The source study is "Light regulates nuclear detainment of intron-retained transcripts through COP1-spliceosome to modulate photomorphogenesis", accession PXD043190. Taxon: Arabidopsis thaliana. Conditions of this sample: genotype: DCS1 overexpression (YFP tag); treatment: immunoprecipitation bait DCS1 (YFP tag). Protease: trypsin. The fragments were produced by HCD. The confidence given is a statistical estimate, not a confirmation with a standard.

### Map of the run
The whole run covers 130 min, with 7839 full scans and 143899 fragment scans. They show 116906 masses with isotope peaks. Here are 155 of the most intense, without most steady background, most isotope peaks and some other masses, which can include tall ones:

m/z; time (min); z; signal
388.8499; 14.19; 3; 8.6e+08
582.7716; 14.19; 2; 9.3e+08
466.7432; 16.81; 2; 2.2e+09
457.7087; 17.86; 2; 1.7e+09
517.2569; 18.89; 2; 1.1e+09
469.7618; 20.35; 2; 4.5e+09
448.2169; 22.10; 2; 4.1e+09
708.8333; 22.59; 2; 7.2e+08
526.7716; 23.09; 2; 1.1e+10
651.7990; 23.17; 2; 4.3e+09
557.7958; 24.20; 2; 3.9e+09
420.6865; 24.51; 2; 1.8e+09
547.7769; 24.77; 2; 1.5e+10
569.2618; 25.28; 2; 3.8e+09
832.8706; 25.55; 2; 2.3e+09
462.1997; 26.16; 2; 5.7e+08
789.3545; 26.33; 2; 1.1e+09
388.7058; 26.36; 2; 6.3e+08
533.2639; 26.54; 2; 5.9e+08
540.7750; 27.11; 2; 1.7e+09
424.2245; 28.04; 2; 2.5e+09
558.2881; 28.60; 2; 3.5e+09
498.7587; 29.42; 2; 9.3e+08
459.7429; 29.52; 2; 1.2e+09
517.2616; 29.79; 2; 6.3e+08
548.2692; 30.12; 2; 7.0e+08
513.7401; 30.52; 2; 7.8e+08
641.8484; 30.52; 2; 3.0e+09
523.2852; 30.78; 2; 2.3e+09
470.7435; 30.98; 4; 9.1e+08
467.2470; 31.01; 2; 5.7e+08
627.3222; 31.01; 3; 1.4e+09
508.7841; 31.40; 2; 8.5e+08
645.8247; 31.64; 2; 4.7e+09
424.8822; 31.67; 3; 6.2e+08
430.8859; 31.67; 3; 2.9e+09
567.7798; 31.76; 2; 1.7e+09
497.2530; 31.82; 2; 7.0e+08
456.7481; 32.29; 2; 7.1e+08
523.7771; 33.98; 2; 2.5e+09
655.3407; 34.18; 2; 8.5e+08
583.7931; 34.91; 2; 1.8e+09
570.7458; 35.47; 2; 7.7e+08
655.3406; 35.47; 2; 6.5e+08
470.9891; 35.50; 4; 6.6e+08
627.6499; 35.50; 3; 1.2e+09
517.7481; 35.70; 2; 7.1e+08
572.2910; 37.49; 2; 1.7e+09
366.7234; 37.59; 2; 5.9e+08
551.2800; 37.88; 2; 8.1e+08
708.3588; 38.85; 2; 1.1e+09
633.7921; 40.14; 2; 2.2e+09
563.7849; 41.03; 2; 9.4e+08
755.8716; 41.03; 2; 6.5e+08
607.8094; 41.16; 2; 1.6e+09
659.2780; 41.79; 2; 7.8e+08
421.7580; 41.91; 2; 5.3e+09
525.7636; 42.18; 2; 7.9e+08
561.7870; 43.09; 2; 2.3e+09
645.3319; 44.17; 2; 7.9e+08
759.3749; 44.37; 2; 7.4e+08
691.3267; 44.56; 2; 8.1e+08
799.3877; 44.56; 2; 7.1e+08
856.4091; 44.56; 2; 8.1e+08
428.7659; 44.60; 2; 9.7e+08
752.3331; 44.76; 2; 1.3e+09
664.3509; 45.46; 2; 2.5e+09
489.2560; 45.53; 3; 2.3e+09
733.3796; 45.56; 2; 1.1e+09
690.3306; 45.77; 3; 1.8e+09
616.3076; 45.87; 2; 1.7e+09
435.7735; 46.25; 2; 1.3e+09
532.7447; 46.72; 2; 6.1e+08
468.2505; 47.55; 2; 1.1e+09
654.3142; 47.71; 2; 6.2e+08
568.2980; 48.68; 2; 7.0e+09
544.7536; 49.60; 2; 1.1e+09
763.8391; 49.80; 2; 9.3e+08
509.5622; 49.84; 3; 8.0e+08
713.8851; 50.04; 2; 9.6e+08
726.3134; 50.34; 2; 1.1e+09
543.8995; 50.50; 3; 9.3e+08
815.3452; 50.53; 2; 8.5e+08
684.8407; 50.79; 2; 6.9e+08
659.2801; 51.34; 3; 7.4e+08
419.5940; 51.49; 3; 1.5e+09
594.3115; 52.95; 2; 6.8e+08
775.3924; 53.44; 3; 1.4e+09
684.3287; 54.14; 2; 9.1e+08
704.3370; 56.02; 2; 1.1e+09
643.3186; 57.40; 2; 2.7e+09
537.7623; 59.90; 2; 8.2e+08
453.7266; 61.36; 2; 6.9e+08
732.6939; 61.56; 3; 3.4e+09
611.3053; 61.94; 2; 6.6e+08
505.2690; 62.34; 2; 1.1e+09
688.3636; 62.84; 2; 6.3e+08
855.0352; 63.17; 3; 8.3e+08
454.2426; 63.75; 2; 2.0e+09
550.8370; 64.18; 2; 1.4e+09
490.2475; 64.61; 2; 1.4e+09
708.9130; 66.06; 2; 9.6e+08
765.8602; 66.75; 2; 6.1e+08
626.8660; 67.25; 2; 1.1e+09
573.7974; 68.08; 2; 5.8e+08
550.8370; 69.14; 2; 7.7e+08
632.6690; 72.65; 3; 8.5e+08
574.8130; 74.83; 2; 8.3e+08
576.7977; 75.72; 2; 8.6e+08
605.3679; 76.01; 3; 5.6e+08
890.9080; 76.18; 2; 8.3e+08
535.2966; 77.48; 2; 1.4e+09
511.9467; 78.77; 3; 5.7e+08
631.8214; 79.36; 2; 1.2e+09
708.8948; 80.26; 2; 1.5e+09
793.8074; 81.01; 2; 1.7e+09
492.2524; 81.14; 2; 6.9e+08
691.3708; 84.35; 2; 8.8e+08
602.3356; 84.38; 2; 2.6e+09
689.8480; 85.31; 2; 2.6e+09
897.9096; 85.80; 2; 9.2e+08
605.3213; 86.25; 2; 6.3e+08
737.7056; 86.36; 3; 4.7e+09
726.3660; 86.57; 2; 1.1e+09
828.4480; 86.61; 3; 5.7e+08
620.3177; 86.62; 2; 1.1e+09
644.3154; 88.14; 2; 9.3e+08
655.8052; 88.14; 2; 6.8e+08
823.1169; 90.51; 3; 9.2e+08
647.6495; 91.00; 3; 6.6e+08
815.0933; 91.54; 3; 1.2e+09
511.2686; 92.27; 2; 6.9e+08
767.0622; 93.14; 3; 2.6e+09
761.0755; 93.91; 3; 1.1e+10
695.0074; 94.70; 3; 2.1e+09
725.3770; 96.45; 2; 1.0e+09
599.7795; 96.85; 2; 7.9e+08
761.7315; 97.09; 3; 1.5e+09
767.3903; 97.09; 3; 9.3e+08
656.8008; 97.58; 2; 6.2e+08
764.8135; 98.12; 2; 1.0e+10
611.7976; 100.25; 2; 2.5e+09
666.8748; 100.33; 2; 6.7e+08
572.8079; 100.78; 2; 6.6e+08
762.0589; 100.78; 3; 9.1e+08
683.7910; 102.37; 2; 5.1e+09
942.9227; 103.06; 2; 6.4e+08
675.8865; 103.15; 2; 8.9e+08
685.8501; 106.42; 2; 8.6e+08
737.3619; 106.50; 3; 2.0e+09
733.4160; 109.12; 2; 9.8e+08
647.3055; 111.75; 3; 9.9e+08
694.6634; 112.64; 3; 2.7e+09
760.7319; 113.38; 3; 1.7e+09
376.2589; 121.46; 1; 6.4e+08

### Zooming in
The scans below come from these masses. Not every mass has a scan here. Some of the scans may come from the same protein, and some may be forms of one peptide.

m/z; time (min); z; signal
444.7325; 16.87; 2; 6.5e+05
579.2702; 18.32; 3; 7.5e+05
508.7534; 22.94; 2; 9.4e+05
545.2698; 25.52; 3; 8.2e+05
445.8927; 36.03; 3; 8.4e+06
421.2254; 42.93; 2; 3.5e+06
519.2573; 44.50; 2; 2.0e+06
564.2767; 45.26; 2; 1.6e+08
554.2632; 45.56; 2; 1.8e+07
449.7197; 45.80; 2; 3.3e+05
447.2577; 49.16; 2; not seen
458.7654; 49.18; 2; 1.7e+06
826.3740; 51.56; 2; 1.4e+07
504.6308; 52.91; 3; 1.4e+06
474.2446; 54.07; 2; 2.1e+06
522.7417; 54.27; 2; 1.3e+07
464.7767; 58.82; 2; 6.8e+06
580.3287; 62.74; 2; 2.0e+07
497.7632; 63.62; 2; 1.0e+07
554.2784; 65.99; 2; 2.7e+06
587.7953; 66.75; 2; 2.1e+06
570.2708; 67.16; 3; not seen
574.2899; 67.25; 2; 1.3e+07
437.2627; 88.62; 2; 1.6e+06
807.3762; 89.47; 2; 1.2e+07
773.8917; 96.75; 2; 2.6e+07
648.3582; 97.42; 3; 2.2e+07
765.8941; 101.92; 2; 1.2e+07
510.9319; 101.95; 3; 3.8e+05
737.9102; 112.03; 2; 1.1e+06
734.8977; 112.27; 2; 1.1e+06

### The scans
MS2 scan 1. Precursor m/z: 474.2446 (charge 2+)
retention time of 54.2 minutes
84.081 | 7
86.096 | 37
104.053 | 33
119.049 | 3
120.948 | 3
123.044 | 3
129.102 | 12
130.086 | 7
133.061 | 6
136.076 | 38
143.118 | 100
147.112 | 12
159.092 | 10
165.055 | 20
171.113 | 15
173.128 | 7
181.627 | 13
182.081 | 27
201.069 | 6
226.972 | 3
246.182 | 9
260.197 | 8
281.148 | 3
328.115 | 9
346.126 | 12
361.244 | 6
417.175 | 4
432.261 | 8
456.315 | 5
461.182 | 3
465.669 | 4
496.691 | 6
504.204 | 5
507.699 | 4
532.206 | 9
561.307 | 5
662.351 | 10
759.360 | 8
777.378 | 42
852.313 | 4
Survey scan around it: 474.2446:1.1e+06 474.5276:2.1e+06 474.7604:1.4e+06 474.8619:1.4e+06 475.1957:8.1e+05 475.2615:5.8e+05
Potential peptides:
1. GIDTEWVK (95%)
Matched peaks: {"84.08": "Imm-K-NH3", "86.10": "Imm-L/I", "129.10": "y1-H2O", "130.09": "y1-NH3", "143.12": "a2", "147.11": "y1", "159.09": "Imm-W", "171.11": "b2", "246.18": "y2", "328.12": "int DTE-H2O", "346.13": "int DTE", "417.18": "int TEW", "432.26": "y3", "532.21": "int DTEW", "561.31": "y4", "662.35": "y5", "777.38": "y6"}

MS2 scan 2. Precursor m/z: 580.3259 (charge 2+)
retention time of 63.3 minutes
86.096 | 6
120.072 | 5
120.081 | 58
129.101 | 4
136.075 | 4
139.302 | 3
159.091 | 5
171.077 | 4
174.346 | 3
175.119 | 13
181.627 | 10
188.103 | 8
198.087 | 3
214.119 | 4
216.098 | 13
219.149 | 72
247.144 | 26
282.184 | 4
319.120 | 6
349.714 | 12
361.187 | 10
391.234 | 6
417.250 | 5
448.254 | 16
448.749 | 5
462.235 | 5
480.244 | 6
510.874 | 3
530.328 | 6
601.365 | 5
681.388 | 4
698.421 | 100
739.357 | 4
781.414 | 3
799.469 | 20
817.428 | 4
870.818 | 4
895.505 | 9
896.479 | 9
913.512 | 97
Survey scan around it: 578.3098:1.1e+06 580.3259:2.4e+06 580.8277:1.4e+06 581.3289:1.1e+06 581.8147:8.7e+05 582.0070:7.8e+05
Potential peptides:
1. FVNTPAIIER (99%)
Matched peaks: {"86.10": "Imm-L/I", "120.08": "Imm-F", "175.12": "y1", "188.10": "int NT-CO", "198.09": "int NT-H2O", "214.12": "int VN", "216.10": "int NT", "219.15": "a2", "247.14": "b2", "349.71": "y6++", "361.19": "b3", "391.23": "y7-H2O++", "417.25": "y3", "448.25": "y8-H2O++", "448.75": "y8-NH3++", "462.24": "b4", "530.33": "y4", "601.37": "y5", "681.39": "y6-NH3", "698.42": "y6", "799.47": "y7", "895.51": "y8-H2O", "896.48": "y8-NH3", "913.51": "y8"}

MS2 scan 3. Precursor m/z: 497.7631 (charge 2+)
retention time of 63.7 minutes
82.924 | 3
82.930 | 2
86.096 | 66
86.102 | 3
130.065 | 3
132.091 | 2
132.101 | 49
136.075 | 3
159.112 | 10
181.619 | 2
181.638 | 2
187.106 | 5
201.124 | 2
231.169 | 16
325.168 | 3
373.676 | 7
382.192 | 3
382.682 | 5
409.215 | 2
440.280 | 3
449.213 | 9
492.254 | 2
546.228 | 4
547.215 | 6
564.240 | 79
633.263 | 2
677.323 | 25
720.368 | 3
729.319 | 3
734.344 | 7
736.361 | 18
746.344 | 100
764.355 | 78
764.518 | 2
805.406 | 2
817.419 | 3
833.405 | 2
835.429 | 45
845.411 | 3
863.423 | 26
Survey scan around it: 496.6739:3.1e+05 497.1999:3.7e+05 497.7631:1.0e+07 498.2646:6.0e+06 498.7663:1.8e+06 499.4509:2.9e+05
Potential peptides:
1. RYEDISVL (98%)
Matched peaks: {"86.10": "Imm-L/I", "132.10": "y1", "136.08": "Imm-Y", "159.11": "int SV-CO", "187.11": "int SV", "201.12": "int IS", "231.17": "y2", "373.68": "b6-H2O++", "382.68": "b6++", "449.21": "b3", "546.23": "b4-H2O", "547.22": "b4-NH3", "564.24": "b4", "677.32": "b5", "736.36": "a6", "746.34": "b6-H2O", "764.36": "b6", "835.43": "a7", "845.41": "b7-H2O", "863.42": "b7"}

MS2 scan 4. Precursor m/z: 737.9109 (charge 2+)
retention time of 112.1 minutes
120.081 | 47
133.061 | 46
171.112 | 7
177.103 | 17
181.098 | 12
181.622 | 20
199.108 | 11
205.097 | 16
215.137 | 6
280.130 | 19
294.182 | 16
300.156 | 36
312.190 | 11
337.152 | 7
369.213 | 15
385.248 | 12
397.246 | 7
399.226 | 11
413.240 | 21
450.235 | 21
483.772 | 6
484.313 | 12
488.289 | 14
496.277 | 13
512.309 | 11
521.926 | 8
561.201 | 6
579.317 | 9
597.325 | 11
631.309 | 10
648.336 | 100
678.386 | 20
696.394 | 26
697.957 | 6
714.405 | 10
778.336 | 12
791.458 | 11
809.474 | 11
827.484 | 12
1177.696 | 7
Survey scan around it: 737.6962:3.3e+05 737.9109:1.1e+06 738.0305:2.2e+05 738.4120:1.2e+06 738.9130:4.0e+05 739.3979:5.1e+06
Potential peptides:
1. LGEIVTTIPTIGFN (99%)
Matched peaks: {"120.08": "Imm-F", "133.06": "y1", "171.11": "b2", "177.10": "int GF-CO", "181.10": "int PT-H2O", "199.11": "int PT", "205.10": "int GF", "215.14": "int TI", "280.13": "y2", "294.18": "int TIP-H2O", "300.16": "b3", "312.19": "int TIP", "337.15": "y3", "369.21": "int PTIG", "385.25": "a4", "399.23": "int GEIV", "413.24": "b4", "450.24": "y4", "484.31": "a5", "512.31": "b5", "631.31": "y6-NH3", "648.34": "y6", "696.39": "b7-H2O", "714.41": "b7", "809.47": "b8-H2O", "827.48": "b8", "1177.70": "b12-H2O"}

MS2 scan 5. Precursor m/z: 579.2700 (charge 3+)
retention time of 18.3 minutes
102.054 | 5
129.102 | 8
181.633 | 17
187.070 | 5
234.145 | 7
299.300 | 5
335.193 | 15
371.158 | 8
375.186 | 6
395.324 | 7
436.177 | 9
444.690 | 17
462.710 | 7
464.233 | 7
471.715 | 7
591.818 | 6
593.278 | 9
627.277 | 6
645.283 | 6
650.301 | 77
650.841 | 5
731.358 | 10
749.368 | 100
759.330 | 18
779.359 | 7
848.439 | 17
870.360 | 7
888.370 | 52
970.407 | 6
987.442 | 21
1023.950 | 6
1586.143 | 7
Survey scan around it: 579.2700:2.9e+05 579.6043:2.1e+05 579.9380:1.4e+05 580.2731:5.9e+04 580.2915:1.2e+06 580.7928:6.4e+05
Potential peptides:
1. KESENGNEVVGEETSK (99%)
Matched peaks: {"102.05": "Imm-E", "129.10": "y1-H2O", "187.07": "int GE", "234.15": "y2", "335.19": "y3", "371.16": "b7-H2O++", "375.19": "y7++", "436.18": "b8-NH3++", "444.69": "b8++", "464.23": "y4", "593.28": "y5", "627.28": "b6-H2O", "645.28": "b6", "650.30": "y6", "731.36": "y7-H2O", "749.37": "y7", "759.33": "b7", "848.44": "y8", "870.36": "b8-H2O", "888.37": "b8", "970.41": "b9-NH3", "987.44": "b9"}

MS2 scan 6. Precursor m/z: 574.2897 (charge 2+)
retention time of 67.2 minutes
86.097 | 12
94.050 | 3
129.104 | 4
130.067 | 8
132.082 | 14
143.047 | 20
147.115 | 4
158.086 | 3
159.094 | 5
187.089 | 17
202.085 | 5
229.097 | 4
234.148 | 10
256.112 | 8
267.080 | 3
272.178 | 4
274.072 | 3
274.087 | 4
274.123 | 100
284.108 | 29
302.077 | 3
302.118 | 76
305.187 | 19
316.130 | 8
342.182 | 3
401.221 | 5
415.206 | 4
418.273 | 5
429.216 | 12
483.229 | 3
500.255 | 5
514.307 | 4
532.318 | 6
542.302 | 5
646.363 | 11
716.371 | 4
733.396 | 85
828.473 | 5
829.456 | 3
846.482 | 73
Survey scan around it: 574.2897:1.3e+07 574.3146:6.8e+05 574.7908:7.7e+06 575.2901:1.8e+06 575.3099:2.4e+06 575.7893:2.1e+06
Potential peptides:
1. DWLSNNIASK (99%)
Matched peaks: {"86.10": "Imm-L/I", "129.10": "y1-H2O", "147.12": "y1", "159.09": "Imm-W", "202.09": "int SN", "229.10": "int NN", "234.15": "y2", "274.12": "a2", "284.11": "b2-H2O", "302.12": "b2", "305.19": "y3", "316.13": "int SNN", "342.18": "int NNI", "415.21": "b3", "418.27": "y4", "429.22": "int LSNN", "514.31": "y5-H2O", "532.32": "y5", "646.36": "y6", "716.37": "y7-NH3", "733.40": "y7", "828.47": "y8-H2O", "829.46": "y8-NH3", "846.48": "y8"}

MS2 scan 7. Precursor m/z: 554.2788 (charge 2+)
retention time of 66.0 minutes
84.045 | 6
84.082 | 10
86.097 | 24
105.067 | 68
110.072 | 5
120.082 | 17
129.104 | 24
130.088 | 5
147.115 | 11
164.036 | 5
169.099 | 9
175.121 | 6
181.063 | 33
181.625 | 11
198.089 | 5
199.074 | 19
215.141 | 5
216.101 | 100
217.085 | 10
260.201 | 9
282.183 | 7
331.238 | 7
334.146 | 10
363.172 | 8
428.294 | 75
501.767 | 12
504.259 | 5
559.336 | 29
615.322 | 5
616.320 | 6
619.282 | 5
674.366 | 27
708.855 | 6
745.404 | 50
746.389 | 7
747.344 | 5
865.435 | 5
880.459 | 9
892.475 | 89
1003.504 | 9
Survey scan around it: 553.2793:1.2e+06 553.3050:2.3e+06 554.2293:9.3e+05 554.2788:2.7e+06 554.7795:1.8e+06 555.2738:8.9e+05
Potential peptides:
1. SQFADMPALK (99%)
Matched peaks: {"84.05": "Imm-Q-NH3", "84.08": "Imm-K-NH3", "86.10": "Imm-L/I", "120.08": "Imm-F", "129.10": "y1-H2O", "130.09": "y1-NH3", "147.12": "y1", "169.10": "int PA", "198.09": "b2-H2O", "199.07": "b2-NH3", "216.10": "b2", "260.20": "y2", "282.18": "int PAL", "331.24": "y3", "334.15": "int FAD", "363.17": "b3", "428.29": "y4", "501.77": "y9-H2O++", "559.34": "y5", "674.37": "y6", "745.40": "y7", "892.48": "y8", "1003.50": "y9-NH3"}

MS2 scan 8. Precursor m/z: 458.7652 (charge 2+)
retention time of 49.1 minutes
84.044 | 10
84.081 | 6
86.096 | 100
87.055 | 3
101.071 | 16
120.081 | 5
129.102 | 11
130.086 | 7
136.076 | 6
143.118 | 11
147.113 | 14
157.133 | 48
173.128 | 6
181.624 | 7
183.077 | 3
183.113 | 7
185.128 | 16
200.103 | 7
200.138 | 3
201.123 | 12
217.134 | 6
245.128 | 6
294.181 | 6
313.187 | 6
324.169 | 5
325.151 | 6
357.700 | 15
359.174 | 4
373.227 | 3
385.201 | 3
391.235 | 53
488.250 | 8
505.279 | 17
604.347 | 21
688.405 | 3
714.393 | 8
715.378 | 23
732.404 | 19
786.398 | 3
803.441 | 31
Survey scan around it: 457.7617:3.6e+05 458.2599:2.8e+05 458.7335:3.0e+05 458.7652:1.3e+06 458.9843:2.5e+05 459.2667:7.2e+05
Potential peptides:
1. LAQVNPFK (99%)
Matched peaks: {"84.04": "Imm-Q-NH3", "84.08": "Imm-K-NH3", "86.10": "Imm-L/I", "87.06": "Imm-N", "101.07": "Imm-Q", "120.08": "Imm-F", "129.10": "y1-H2O", "130.09": "y1-NH3", "147.11": "y1", "157.13": "a2", "185.13": "b2", "200.10": "int AQ", "217.13": "int PF-CO", "245.13": "int PF", "294.18": "y2", "313.19": "b3", "359.17": "int NPF", "391.24": "y3", "488.25": "y4-NH3", "505.28": "y4", "604.35": "y5", "715.38": "y6-NH3", "732.40": "y6", "803.44": "y7"}

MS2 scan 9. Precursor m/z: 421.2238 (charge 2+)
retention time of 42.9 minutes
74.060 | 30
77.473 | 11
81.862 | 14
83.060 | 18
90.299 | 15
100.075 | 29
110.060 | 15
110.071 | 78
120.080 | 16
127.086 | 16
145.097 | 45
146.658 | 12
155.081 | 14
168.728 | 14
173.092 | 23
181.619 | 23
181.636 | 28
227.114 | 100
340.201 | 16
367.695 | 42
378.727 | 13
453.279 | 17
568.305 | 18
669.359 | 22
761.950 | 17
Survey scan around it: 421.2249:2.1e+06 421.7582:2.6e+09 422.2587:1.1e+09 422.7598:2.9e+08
Potential peptides:
1. ATTDLLHA (99%)
Matched peaks: {"74.06": "Imm-T", "110.07": "Imm-H", "145.10": "a2", "155.08": "b2-H2O", "173.09": "b2", "227.11": "y2", "340.20": "y3", "367.70": "b7-H2O++", "453.28": "y4", "568.31": "y5", "669.36": "y6"}

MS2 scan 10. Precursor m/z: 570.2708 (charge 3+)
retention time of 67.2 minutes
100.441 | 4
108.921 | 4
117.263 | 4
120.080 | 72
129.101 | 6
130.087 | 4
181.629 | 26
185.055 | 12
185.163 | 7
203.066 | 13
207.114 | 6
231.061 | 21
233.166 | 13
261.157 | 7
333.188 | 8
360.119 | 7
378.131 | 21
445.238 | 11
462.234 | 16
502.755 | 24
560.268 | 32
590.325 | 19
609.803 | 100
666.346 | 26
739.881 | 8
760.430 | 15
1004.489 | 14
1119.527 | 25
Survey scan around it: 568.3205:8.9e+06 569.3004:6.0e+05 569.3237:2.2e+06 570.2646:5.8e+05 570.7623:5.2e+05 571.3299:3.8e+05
Potential peptides:
1. DDFIVDDEGLKETGR (99%)
Matched peaks: {"120.08": "Imm-F", "203.07": "a2", "231.06": "b2", "333.19": "y3", "360.12": "b3-H2O", "378.13": "b3", "445.24": "y8++", "462.23": "y4", "502.76": "y9++", "560.27": "y10++", "590.33": "y5", "609.80": "y11++", "666.35": "y12++", "739.88": "y13++", "760.43": "y7", "1004.49": "y9", "1119.53": "y10"}

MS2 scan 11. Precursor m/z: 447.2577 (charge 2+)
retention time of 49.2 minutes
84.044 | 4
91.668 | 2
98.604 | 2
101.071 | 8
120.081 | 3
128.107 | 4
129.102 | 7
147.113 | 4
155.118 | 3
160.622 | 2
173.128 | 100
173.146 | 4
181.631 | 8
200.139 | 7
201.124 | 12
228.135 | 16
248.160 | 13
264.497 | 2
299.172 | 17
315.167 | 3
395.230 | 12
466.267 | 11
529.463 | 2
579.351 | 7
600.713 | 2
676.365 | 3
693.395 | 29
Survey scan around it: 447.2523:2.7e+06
Potential peptides:
1. TVNLAFTK (99%)
Matched peaks: {"120.08": "Imm-F", "129.10": "y1-H2O", "147.11": "y1", "173.13": "a2", "200.14": "int NL-CO", "201.12": "b2", "228.14": "int NL", "248.16": "y2", "299.17": "int NLA", "315.17": "b3", "395.23": "y3", "466.27": "y4", "579.35": "y5", "676.37": "y6-NH3", "693.40": "y6"}

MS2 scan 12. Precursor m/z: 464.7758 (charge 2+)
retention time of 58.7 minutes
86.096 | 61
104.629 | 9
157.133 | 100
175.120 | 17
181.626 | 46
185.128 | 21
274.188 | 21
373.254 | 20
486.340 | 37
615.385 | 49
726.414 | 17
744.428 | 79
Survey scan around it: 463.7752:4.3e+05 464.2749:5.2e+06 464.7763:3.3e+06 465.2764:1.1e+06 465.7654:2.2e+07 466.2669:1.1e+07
Potential peptides:
1. ALEELVVR (99%)
Matched peaks: {"86.10": "Imm-L/I", "157.13": "a2", "175.12": "y1", "185.13": "b2", "274.19": "y2", "373.25": "y3", "486.34": "y4", "615.39": "y5", "726.41": "y6-H2O", "744.43": "y6"}

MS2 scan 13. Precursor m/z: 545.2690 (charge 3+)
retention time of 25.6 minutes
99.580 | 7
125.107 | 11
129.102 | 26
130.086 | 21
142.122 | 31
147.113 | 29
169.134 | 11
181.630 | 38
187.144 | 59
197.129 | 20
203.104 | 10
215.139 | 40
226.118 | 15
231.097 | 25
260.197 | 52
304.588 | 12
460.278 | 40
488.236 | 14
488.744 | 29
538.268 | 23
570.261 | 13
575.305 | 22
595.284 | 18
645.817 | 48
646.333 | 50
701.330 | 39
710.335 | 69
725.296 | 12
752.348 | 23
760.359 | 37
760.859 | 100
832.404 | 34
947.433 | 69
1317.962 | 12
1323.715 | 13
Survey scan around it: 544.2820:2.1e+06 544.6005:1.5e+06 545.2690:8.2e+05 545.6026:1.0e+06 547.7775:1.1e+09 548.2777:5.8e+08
Potential peptides:
1. LTETNKDADADAEIK (99%)
Matched peaks: {"129.10": "y1-H2O", "130.09": "y1-NH3", "147.11": "y1", "187.14": "a2", "197.13": "b2-H2O", "203.10": "int TE-CO", "215.14": "b2", "231.10": "int TE", "260.20": "y2", "460.28": "y4", "538.27": "y10++", "575.31": "y5", "595.28": "y11++", "645.82": "y12++", "701.33": "y13-H2O++", "710.34": "y13++", "752.35": "y14-NH3++", "760.86": "y14++", "832.40": "y8", "947.43": "y9"}

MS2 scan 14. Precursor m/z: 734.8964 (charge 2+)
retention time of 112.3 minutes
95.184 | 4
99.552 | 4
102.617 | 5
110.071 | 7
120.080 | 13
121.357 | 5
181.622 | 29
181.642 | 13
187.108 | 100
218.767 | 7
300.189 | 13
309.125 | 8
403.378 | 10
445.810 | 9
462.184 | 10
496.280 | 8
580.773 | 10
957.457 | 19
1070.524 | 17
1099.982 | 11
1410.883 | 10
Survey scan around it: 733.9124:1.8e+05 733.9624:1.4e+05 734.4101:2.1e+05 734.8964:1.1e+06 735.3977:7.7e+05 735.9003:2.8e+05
Potential peptides:
1. IWM[Oxidation]QPGDLIVLPA (60%)
2. IW[Oxidation]MQPGDLIVLPA (15%)
3. IWMQP[Oxidation]GDLIVLPA (10%)
Matched peaks (first sequence): {"187.11": "y2", "300.19": "y3", "462.18": "int WM[Oxidation]Q", "496.28": "int PGDLI", "957.46": "b8", "1070.52": "b9"}

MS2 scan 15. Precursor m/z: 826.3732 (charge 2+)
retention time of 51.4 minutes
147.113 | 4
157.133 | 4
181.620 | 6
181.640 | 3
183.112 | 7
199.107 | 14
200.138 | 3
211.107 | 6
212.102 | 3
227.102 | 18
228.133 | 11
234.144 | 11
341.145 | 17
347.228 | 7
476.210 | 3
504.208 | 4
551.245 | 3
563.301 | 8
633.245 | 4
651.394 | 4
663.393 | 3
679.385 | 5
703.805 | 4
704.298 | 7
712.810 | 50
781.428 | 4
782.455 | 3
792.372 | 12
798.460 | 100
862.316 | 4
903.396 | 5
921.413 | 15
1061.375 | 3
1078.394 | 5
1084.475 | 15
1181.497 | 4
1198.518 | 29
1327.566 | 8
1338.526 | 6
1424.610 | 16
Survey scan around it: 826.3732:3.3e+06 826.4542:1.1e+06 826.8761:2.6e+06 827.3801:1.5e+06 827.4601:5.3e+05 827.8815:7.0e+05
Potential peptides:
1. LNPENYENDSELSK (99%)
Matched peaks: {"147.11": "y1", "199.11": "int PE-CO", "200.14": "a2", "211.11": "b2-NH3", "212.10": "int NP", "227.10": "int PE", "228.13": "b2", "234.14": "y2", "341.15": "int NPE", "347.23": "y3", "504.21": "int PENY", "551.25": "b5-NH3", "563.30": "y5", "633.25": "int PENYE", "703.81": "y12-H2O++", "704.30": "y12-NH3++", "712.81": "y12++", "792.37": "y7", "903.40": "y8-H2O", "921.41": "y8", "1084.48": "y9", "1181.50": "y10-NH3", "1198.52": "y10", "1327.57": "y11", "1424.61": "y12"}

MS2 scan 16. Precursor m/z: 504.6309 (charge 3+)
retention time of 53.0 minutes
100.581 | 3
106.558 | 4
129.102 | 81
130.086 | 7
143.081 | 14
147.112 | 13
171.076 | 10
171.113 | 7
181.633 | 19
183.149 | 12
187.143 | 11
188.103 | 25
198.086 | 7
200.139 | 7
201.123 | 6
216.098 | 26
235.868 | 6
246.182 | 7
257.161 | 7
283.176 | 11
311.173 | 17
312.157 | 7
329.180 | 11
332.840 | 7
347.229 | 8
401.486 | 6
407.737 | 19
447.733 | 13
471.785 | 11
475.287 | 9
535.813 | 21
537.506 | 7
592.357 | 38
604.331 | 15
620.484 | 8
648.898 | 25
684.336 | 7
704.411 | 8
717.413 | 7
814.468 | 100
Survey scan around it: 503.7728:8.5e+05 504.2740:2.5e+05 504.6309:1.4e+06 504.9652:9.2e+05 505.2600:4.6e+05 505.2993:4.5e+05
Potential peptides:
1. NTLLGAKPIEGATVK (99%)
Matched peaks: {"129.10": "y1-H2O", "130.09": "y1-NH3", "147.11": "y1", "171.11": "int LG", "188.10": "a2", "198.09": "b2-H2O", "200.14": "int AK", "201.12": "y4-NH3++", "216.10": "b2", "246.18": "y2", "257.16": "int GAK", "311.17": "b3-H2O", "312.16": "b3-NH3", "329.18": "b3", "347.23": "y3", "407.74": "y8++", "471.79": "y9++", "475.29": "y5", "535.81": "y11++", "592.36": "y12++", "604.33": "y6", "648.90": "y13++", "717.41": "y7", "814.47": "y8"}

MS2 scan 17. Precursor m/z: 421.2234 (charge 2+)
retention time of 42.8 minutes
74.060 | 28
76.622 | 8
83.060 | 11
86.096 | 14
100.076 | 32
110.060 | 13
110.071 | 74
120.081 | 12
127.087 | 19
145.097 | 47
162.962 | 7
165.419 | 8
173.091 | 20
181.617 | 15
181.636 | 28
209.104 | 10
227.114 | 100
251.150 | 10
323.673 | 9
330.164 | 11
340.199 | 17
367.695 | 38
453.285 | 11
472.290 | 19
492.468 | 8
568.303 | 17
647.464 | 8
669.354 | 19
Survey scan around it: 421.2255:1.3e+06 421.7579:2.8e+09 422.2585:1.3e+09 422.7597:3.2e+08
Same precursor as scan 9 and at about the same time. The peaks in common include that scan's b2, y2, y3, y4, y5 and y6.
Potential peptides:
1. ATTDLLHA (99%)
Matched peaks: {"74.06": "Imm-T", "86.10": "Imm-L/I", "110.07": "Imm-H", "145.10": "a2", "173.09": "b2", "209.10": "y2-H2O", "227.11": "y2", "251.15": "int LH", "330.16": "int TDL", "340.20": "y3", "367.70": "b7-H2O++", "453.29": "y4", "568.30": "y5", "669.35": "y6"}

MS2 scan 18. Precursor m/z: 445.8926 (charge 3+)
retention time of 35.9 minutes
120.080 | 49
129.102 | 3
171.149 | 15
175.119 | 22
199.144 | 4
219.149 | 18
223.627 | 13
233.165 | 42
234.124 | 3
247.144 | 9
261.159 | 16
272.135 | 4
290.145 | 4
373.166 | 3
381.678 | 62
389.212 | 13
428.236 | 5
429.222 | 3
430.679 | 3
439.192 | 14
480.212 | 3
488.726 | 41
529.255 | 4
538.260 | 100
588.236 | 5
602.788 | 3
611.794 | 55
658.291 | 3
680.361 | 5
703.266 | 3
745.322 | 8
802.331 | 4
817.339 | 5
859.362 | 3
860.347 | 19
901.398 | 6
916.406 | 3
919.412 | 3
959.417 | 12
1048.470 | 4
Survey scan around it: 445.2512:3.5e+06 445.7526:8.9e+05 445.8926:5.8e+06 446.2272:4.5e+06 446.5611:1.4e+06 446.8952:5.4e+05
Potential peptides:
1. IFVVDSNDRDR (99%)
Matched peaks: {"120.08": "Imm-F", "171.15": "int VV-CO", "175.12": "y1", "199.14": "int VV", "219.15": "int FV-CO", "223.63": "y3++", "233.17": "a2", "247.14": "int FV", "261.16": "b2", "272.14": "y2-H2O", "290.15": "y2", "373.17": "y6-NH3++", "381.68": "y6++", "428.24": "y3-H2O", "429.22": "y3-NH3", "430.68": "y7-NH3++", "439.19": "y7++", "480.21": "y8-NH3++", "488.73": "y8++", "529.26": "y9-H2O++", "538.26": "y9++", "602.79": "y10-H2O++", "611.79": "y10++", "658.29": "y5-NH3", "745.32": "y6-NH3", "859.36": "y7-H2O", "860.35": "y7-NH3", "959.42": "y8-NH3"}

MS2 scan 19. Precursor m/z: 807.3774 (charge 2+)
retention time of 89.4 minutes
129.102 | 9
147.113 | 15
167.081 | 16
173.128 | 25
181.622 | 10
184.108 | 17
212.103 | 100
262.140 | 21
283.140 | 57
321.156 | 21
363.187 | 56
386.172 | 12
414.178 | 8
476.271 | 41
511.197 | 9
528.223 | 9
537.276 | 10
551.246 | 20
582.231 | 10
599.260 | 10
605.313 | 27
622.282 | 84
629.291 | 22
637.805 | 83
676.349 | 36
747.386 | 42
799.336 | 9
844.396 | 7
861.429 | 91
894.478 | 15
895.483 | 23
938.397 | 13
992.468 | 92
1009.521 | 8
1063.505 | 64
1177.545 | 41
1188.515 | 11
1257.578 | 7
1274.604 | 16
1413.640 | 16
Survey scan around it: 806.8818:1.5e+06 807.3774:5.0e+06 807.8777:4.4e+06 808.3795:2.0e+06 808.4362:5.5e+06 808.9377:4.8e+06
Potential peptides:
1. [Gln->pyro-Glu]-QDLPNAMNAAEITDK (99%)
Matched peaks: {"129.10": "y1-H2O", "147.11": "y1", "184.11": "int PN-CO", "212.10": "int PN", "262.14": "y2", "283.14": "int PNA", "363.19": "y3", "414.18": "int PNAM", "476.27": "y4", "528.22": "int PNAMN", "551.25": "b5", "599.26": "int PNAMNA", "605.31": "y5", "622.28": "b6", "629.29": "y12-NH3++", "637.81": "y12++", "676.35": "y6", "747.39": "y7", "844.40": "y8-NH3", "861.43": "y8", "938.40": "b9", "992.47": "y9", "1063.51": "y10", "1177.55": "y11", "1257.58": "y12-NH3", "1274.60": "y12"}

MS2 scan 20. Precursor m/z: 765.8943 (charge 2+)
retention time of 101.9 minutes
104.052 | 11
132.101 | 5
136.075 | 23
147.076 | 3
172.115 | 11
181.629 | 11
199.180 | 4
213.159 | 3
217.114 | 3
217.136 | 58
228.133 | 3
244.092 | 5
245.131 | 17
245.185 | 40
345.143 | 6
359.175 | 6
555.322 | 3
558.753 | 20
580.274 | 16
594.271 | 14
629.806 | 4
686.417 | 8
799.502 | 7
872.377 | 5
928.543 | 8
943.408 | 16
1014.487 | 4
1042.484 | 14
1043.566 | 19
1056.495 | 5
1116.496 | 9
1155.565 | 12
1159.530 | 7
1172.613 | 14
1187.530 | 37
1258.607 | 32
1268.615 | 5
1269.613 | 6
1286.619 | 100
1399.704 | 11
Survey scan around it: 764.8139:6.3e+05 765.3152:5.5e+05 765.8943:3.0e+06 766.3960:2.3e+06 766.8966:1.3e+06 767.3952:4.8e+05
Potential peptides:
1. MLNEDELRDAVLL (99%)
Matched peaks: {"104.05": "Imm-M", "132.10": "y1", "213.16": "int VL", "217.14": "a2", "228.13": "int LN", "244.09": "int NE", "245.13": "b2", "245.19": "y2", "359.18": "b3", "558.75": "b9++", "594.27": "b10++", "686.42": "y6", "799.50": "y7", "928.54": "y8", "1043.57": "y9", "1116.50": "b9", "1172.61": "y10", "1187.53": "b10"}

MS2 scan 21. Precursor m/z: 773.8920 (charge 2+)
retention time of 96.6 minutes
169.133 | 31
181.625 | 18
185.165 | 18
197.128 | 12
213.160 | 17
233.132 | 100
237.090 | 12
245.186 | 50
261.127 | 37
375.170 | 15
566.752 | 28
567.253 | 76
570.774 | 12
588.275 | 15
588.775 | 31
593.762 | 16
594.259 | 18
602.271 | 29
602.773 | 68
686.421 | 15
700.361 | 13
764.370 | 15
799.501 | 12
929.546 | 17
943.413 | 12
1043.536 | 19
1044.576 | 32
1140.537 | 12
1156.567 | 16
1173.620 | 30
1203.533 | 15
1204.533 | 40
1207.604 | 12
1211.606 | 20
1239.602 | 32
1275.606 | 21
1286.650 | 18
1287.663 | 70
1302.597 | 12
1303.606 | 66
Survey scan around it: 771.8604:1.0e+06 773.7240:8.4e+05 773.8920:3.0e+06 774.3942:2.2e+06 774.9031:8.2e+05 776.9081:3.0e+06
Against scan 20, this peptide measures about 16.00 Da heavier. Shared peaks include that scan's y2, y6 and y7. Shifted by that mass, divided by the ion's charge: scan 20's b2 to 261.13, b3 to 375.17, b9++ to 566.75, b10 to 1203.53, b10++ to 602.27.
Potential peptides:
1. M[Oxidation]LNEDELRDAVLL (99%)
Matched peaks: {"197.13": "b2-CH4SO", "233.13": "a2", "245.19": "y2", "261.13": "b2", "375.17": "b3", "566.75": "b9++", "593.76": "b10-NH3++", "594.26": "b10-NH3++ isotope", "602.27": "b10++", "686.42": "y6", "799.50": "y7", "1203.53": "b10", "1286.65": "y11", "1302.60": "b11"}

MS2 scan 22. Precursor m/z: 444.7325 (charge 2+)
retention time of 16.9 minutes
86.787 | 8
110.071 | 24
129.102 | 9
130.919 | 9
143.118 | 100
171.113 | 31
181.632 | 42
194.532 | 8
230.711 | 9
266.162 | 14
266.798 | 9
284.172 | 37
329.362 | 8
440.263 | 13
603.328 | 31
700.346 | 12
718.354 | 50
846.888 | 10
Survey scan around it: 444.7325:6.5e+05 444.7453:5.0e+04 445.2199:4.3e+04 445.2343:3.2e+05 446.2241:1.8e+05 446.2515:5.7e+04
Potential peptides:
1. AVDYGVHK (98%)
Matched peaks: {"110.07": "Imm-H", "129.10": "y1-H2O", "143.12": "a2", "171.11": "b2", "266.16": "y2-H2O", "284.17": "y2", "440.26": "y4", "603.33": "y5", "700.35": "y6-H2O", "718.35": "y6"}

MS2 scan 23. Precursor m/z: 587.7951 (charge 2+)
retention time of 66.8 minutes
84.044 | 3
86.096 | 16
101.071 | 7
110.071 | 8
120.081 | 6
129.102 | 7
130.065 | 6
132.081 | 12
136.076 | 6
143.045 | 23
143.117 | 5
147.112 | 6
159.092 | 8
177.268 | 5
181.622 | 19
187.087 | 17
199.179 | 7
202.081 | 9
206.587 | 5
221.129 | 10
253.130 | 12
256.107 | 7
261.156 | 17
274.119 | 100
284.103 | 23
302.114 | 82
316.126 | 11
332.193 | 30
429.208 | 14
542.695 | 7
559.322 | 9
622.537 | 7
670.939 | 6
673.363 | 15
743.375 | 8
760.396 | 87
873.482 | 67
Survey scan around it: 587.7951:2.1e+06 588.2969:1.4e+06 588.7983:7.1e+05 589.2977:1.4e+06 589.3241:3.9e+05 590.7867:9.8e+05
Potential peptides:
1. DWLSNNIANK (99%)
Matched peaks: {"86.10": "Imm-L/I", "129.10": "y1-H2O", "147.11": "y1", "159.09": "Imm-W", "202.08": "int SN", "261.16": "y2", "274.12": "a2", "284.10": "b2-H2O", "302.11": "b2", "316.13": "int SNN", "332.19": "y3", "429.21": "int LSNN", "559.32": "y5", "673.36": "y6", "743.38": "y7-NH3", "760.40": "y7", "873.48": "y8"}

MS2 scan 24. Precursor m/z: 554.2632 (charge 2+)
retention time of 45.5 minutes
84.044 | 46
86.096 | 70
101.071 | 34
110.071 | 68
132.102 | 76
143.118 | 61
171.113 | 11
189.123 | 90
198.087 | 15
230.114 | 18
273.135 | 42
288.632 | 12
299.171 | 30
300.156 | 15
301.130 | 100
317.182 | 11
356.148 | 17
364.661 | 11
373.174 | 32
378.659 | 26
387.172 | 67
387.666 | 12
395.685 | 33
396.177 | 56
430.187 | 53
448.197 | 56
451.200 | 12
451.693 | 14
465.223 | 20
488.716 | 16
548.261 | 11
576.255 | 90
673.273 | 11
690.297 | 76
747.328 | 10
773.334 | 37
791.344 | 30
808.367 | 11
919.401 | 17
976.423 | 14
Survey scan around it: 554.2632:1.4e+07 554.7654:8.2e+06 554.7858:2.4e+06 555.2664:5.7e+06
Potential peptides:
1. HYFQNTQGL (99%)
Matched peaks: {"84.04": "Imm-Q-NH3", "86.10": "Imm-L/I", "101.07": "Imm-Q", "110.07": "Imm-H", "132.10": "y1", "171.11": "y2-H2O", "189.12": "y2", "230.11": "int TQ", "273.14": "a2", "288.63": "b4++", "299.17": "y3-H2O", "300.16": "y3-NH3", "301.13": "b2", "317.18": "y3", "387.17": "b6-H2O++", "387.67": "b6-NH3++", "396.18": "b6++", "430.19": "b3-H2O", "448.20": "b3", "451.20": "b7-H2O++", "451.69": "b7-NH3++", "488.72": "b8++", "548.26": "a4", "576.26": "b4", "673.27": "b5-NH3", "690.30": "b5", "773.33": "b6-H2O", "791.34": "b6", "919.40": "b7", "976.42": "b8"}

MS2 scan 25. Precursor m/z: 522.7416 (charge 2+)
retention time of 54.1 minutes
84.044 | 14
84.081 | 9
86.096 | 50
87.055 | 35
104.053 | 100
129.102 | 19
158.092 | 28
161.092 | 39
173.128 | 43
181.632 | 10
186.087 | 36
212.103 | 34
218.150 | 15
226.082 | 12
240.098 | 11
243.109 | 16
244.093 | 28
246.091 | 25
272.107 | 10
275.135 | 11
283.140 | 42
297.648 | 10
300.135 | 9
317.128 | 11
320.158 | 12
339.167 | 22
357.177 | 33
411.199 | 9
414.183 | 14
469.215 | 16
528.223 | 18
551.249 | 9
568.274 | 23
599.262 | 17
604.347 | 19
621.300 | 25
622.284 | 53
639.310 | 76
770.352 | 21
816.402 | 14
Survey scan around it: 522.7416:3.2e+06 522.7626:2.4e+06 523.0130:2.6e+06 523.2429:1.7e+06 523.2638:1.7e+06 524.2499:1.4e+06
Potential peptides:
1. QDLPNAMNAA (99%)
Matched peaks: {"84.04": "Imm-Q-NH3", "86.10": "Imm-L/I", "87.06": "Imm-N", "104.05": "Imm-M", "158.09": "int NA-CO", "161.09": "y2", "186.09": "int NA", "212.10": "int PN", "226.08": "b2-H2O", "244.09": "b2", "246.09": "int MN", "275.14": "y3", "283.14": "int PNA", "317.13": "int NAM", "339.17": "b3-H2O", "357.18": "b3", "414.18": "int PNAM", "528.22": "int PNAMN", "551.25": "b5-NH3", "568.27": "b5", "599.26": "int PNAMNA", "621.30": "b6-H2O", "622.28": "b6-NH3", "639.31": "b6", "770.35": "b7"}

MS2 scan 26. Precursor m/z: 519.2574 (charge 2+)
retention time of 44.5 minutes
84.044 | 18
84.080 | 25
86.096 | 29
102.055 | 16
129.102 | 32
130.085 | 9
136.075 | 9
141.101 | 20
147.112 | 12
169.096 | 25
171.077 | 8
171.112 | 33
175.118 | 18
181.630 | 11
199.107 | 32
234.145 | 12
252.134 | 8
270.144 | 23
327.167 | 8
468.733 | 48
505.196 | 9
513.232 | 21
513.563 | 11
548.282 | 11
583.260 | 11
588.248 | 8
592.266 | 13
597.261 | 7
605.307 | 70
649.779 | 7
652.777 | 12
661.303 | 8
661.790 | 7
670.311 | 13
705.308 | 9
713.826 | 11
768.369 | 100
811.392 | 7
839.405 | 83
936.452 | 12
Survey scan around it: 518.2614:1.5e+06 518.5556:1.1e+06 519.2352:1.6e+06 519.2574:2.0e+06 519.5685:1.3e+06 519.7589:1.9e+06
Potential peptides:
1. TPAYGMIER (99%)
Matched peaks: {"84.04": "Imm-E-H2O", "86.10": "Imm-L/I", "102.06": "Imm-E", "136.08": "Imm-Y", "141.10": "int PA-CO", "169.10": "int PA", "171.11": "a2", "175.12": "y1", "199.11": "b2", "252.13": "b3-H2O", "270.14": "b3", "468.73": "y8++", "548.28": "y4", "605.31": "y5", "768.37": "y6", "839.41": "y7", "936.45": "y8"}

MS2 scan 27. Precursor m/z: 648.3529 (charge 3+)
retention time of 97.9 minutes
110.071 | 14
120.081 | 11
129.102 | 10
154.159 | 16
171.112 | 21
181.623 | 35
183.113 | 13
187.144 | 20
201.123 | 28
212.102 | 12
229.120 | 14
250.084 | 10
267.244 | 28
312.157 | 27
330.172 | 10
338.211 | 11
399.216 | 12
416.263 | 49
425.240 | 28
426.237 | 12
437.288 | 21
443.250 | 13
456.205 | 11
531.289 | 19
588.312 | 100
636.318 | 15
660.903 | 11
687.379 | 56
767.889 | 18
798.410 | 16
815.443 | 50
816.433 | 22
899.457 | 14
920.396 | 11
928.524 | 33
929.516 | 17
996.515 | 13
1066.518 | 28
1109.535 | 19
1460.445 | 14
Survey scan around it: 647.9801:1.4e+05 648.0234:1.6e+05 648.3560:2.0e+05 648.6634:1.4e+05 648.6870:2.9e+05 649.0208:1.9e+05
Potential peptides: unknown
A peptide near this m/z would explain some peaks: EVTIVNTGTVLQVGDGIAR, 3+, precursor 648.02. Ions: b2 229.12, y4 416.26, b4 443.25, y5 531.29, y6 588.31, y7 687.38, y9 928.52

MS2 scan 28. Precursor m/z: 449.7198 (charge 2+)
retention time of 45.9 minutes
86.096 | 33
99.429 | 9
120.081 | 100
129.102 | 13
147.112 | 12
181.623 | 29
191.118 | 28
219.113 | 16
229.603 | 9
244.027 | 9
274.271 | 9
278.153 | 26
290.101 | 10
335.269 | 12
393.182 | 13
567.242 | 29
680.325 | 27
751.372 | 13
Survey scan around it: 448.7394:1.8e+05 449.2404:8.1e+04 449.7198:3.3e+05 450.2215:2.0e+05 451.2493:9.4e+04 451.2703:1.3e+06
Potential peptides:
1. FAISSDMK (99%)
Matched peaks: {"86.10": "Imm-L/I", "120.08": "Imm-F", "129.10": "y1-H2O", "147.11": "y1", "191.12": "a2", "219.11": "b2", "278.15": "y2", "393.18": "y3", "567.24": "y5", "680.33": "y6", "751.37": "y7"}

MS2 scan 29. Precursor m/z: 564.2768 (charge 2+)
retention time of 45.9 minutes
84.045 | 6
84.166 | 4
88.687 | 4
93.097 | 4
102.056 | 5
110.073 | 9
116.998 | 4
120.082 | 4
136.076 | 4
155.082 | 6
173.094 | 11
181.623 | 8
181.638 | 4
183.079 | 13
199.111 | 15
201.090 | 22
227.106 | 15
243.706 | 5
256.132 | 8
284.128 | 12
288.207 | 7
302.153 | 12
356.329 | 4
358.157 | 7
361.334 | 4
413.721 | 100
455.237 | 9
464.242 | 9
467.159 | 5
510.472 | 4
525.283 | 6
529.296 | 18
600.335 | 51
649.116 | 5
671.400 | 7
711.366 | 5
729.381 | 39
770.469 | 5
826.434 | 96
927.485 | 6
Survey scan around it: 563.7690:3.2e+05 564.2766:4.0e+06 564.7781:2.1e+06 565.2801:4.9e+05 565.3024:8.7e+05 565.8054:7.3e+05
Potential peptides: unknown

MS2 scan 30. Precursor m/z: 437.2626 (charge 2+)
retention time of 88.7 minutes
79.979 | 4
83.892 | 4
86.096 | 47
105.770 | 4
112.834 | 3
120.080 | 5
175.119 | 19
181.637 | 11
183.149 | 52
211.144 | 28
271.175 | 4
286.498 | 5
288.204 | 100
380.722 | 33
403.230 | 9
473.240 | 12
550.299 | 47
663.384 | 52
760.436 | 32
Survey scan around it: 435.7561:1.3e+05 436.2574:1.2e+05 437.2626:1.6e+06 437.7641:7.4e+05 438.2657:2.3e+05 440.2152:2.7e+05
Potential peptides:
1. IPLFDLR (99%)
Matched peaks: {"86.10": "Imm-L/I", "120.08": "Imm-F", "175.12": "y1", "183.15": "a2", "211.14": "b2", "271.18": "y2-NH3", "288.20": "y2", "380.72": "y6++", "403.23": "y3", "473.24": "int PLFD", "550.30": "y4", "663.38": "y5", "760.44": "y6"}

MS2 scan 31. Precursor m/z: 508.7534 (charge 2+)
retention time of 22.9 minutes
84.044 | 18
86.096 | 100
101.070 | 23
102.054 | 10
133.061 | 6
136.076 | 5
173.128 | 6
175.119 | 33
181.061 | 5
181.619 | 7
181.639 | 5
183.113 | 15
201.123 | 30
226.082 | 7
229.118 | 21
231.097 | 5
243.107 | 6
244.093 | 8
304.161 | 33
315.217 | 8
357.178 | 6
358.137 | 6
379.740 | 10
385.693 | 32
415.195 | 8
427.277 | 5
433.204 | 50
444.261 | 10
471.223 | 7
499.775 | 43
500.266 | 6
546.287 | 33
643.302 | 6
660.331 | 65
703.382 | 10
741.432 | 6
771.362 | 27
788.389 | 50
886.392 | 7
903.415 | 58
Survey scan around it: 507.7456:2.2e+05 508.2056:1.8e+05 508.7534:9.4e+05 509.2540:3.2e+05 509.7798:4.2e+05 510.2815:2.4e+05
Potential peptides:
1. LDQNIEER (99%)
Matched peaks: {"84.04": "Imm-E-H2O", "86.10": "Imm-L/I", "101.07": "Imm-Q", "102.05": "Imm-E", "175.12": "y1", "201.12": "a2", "229.12": "b2", "243.11": "int QN", "244.09": "int DQ", "304.16": "y2", "357.18": "b3", "358.14": "int DQN", "385.69": "y6-H2O++", "415.20": "y3-H2O", "433.20": "y3", "471.22": "b4", "546.29": "y4", "643.30": "y5-NH3", "660.33": "y5", "771.36": "y6-NH3", "788.39": "y6", "886.39": "y7-NH3", "903.42": "y7"}

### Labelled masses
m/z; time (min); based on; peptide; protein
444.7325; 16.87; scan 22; AVDYGVHK; QCR9
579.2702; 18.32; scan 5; KESENGNEVVGEETSK; F11P17.17
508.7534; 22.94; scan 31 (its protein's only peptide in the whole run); LDQNIEER; Homoserine dehydrogenase (F4K6Y9) (rests on one peptide)
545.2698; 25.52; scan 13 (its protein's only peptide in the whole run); LTETNKDADADAEIK; hypothetical protein (A0A7G2ERS1) (rests on one peptide)
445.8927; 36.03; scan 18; IFVVDSNDRDR; ARF1 (or a close relative)
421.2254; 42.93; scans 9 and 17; ATTDLLHA; STR16
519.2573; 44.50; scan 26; TPAYGMIER; At3g15590
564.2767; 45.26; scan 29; unknown; -
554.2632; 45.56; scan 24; HYFQNTQGL; ARF1 (or a close relative)
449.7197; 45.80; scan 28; FAISSDMK; Uncharacterized protein (A0A5S9XAM8)
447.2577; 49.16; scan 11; TVNLAFTK; At4g02530
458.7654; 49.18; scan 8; LAQVNPFK; At3g15590
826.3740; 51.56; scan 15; LNPENYENDSELSK; ARD4
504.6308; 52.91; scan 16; NTLLGAKPIEGATVK; AGP31
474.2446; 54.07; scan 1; GIDTEWVK; At4g02530
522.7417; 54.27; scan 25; QDLPNAMNAA; ARF1 (or a close relative)
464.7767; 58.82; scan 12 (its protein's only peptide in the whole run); ALEELVVR; FBX14 (rests on one peptide)
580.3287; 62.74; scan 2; FVNTPAIIER; F11P17.17
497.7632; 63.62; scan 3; RYEDISVL; QCR9
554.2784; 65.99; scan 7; SQFADMPALK; FKBP19
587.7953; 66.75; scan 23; DWLSNNIANK; a variant or close relative of ARF1
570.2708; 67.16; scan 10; DDFIVDDEGLKETGR; MXI10.2
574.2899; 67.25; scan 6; DWLSNNIASK; ARF1
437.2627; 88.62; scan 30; IPLFDLR; MXI10.2
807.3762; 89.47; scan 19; [Gln->pyro-Glu]-QDLPNAMNAAEITDK; ARF1 (or a close relative)
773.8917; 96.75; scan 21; M[Oxidation]LNEDELRDAVLL; ARF1 (or a close relative)
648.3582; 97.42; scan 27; unknown; -
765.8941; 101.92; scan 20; MLNEDELRDAVLL; ARF1 (or a close relative)
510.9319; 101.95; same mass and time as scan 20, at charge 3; MLNEDELRDAVLL; ARF1 (or a close relative)
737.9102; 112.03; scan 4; LGEIVTTIPTIGFN; ARF1 (or a close relative)
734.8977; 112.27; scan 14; IWM[Oxidation]QPGDLIVLPA (site uncertain); ARD4

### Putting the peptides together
- Scans 1 and 11: 2 peptides of Thylakoid lumenal 16.5 kDa protein, chloroplastic (At4g02530, O22773). These scans cover residues 141-156 of its 216 residues.
- Scans 2 and 5: 2 peptides of F11P17.17 protein (F11P17.17, O22735). These scans cover residues 166-175 and 225-240 of its 891 residues.
- Scans 3 and 22: 2 peptides of Cytochrome b-c1 complex subunit 9, mitochondrial (QCR9, Q9LXJ2). These scans cover residues 41-48 and 58-65 of its 72 residues.
- Scans 4, 6, 18, 19, 20, 21, 23, 24 and 25: 8 peptides of ADP-ribosylation factor 1 (ARF1, P36397) or of its close relatives.
- Scans 8 and 26: 2 peptides of Pentatricopeptide repeat-containing protein At3g15590, mitochondrial (At3g15590, Q9LRP6). These scans cover residues 569-577 and 593-600 of its 610 residues.
- Scans 10 and 30: 2 peptides of Alpha/beta-Hydrolases superfamily protein (MXI10.2, F4KA67). These scans cover residues 248-254 and 279-293 of its 337 residues.
- Scans 14 and 15: 2 peptides of Acireductone dioxygenase 4 (ARD4, Q8H185). These scans cover residues 42-55 and 118-130 of its 187 residues.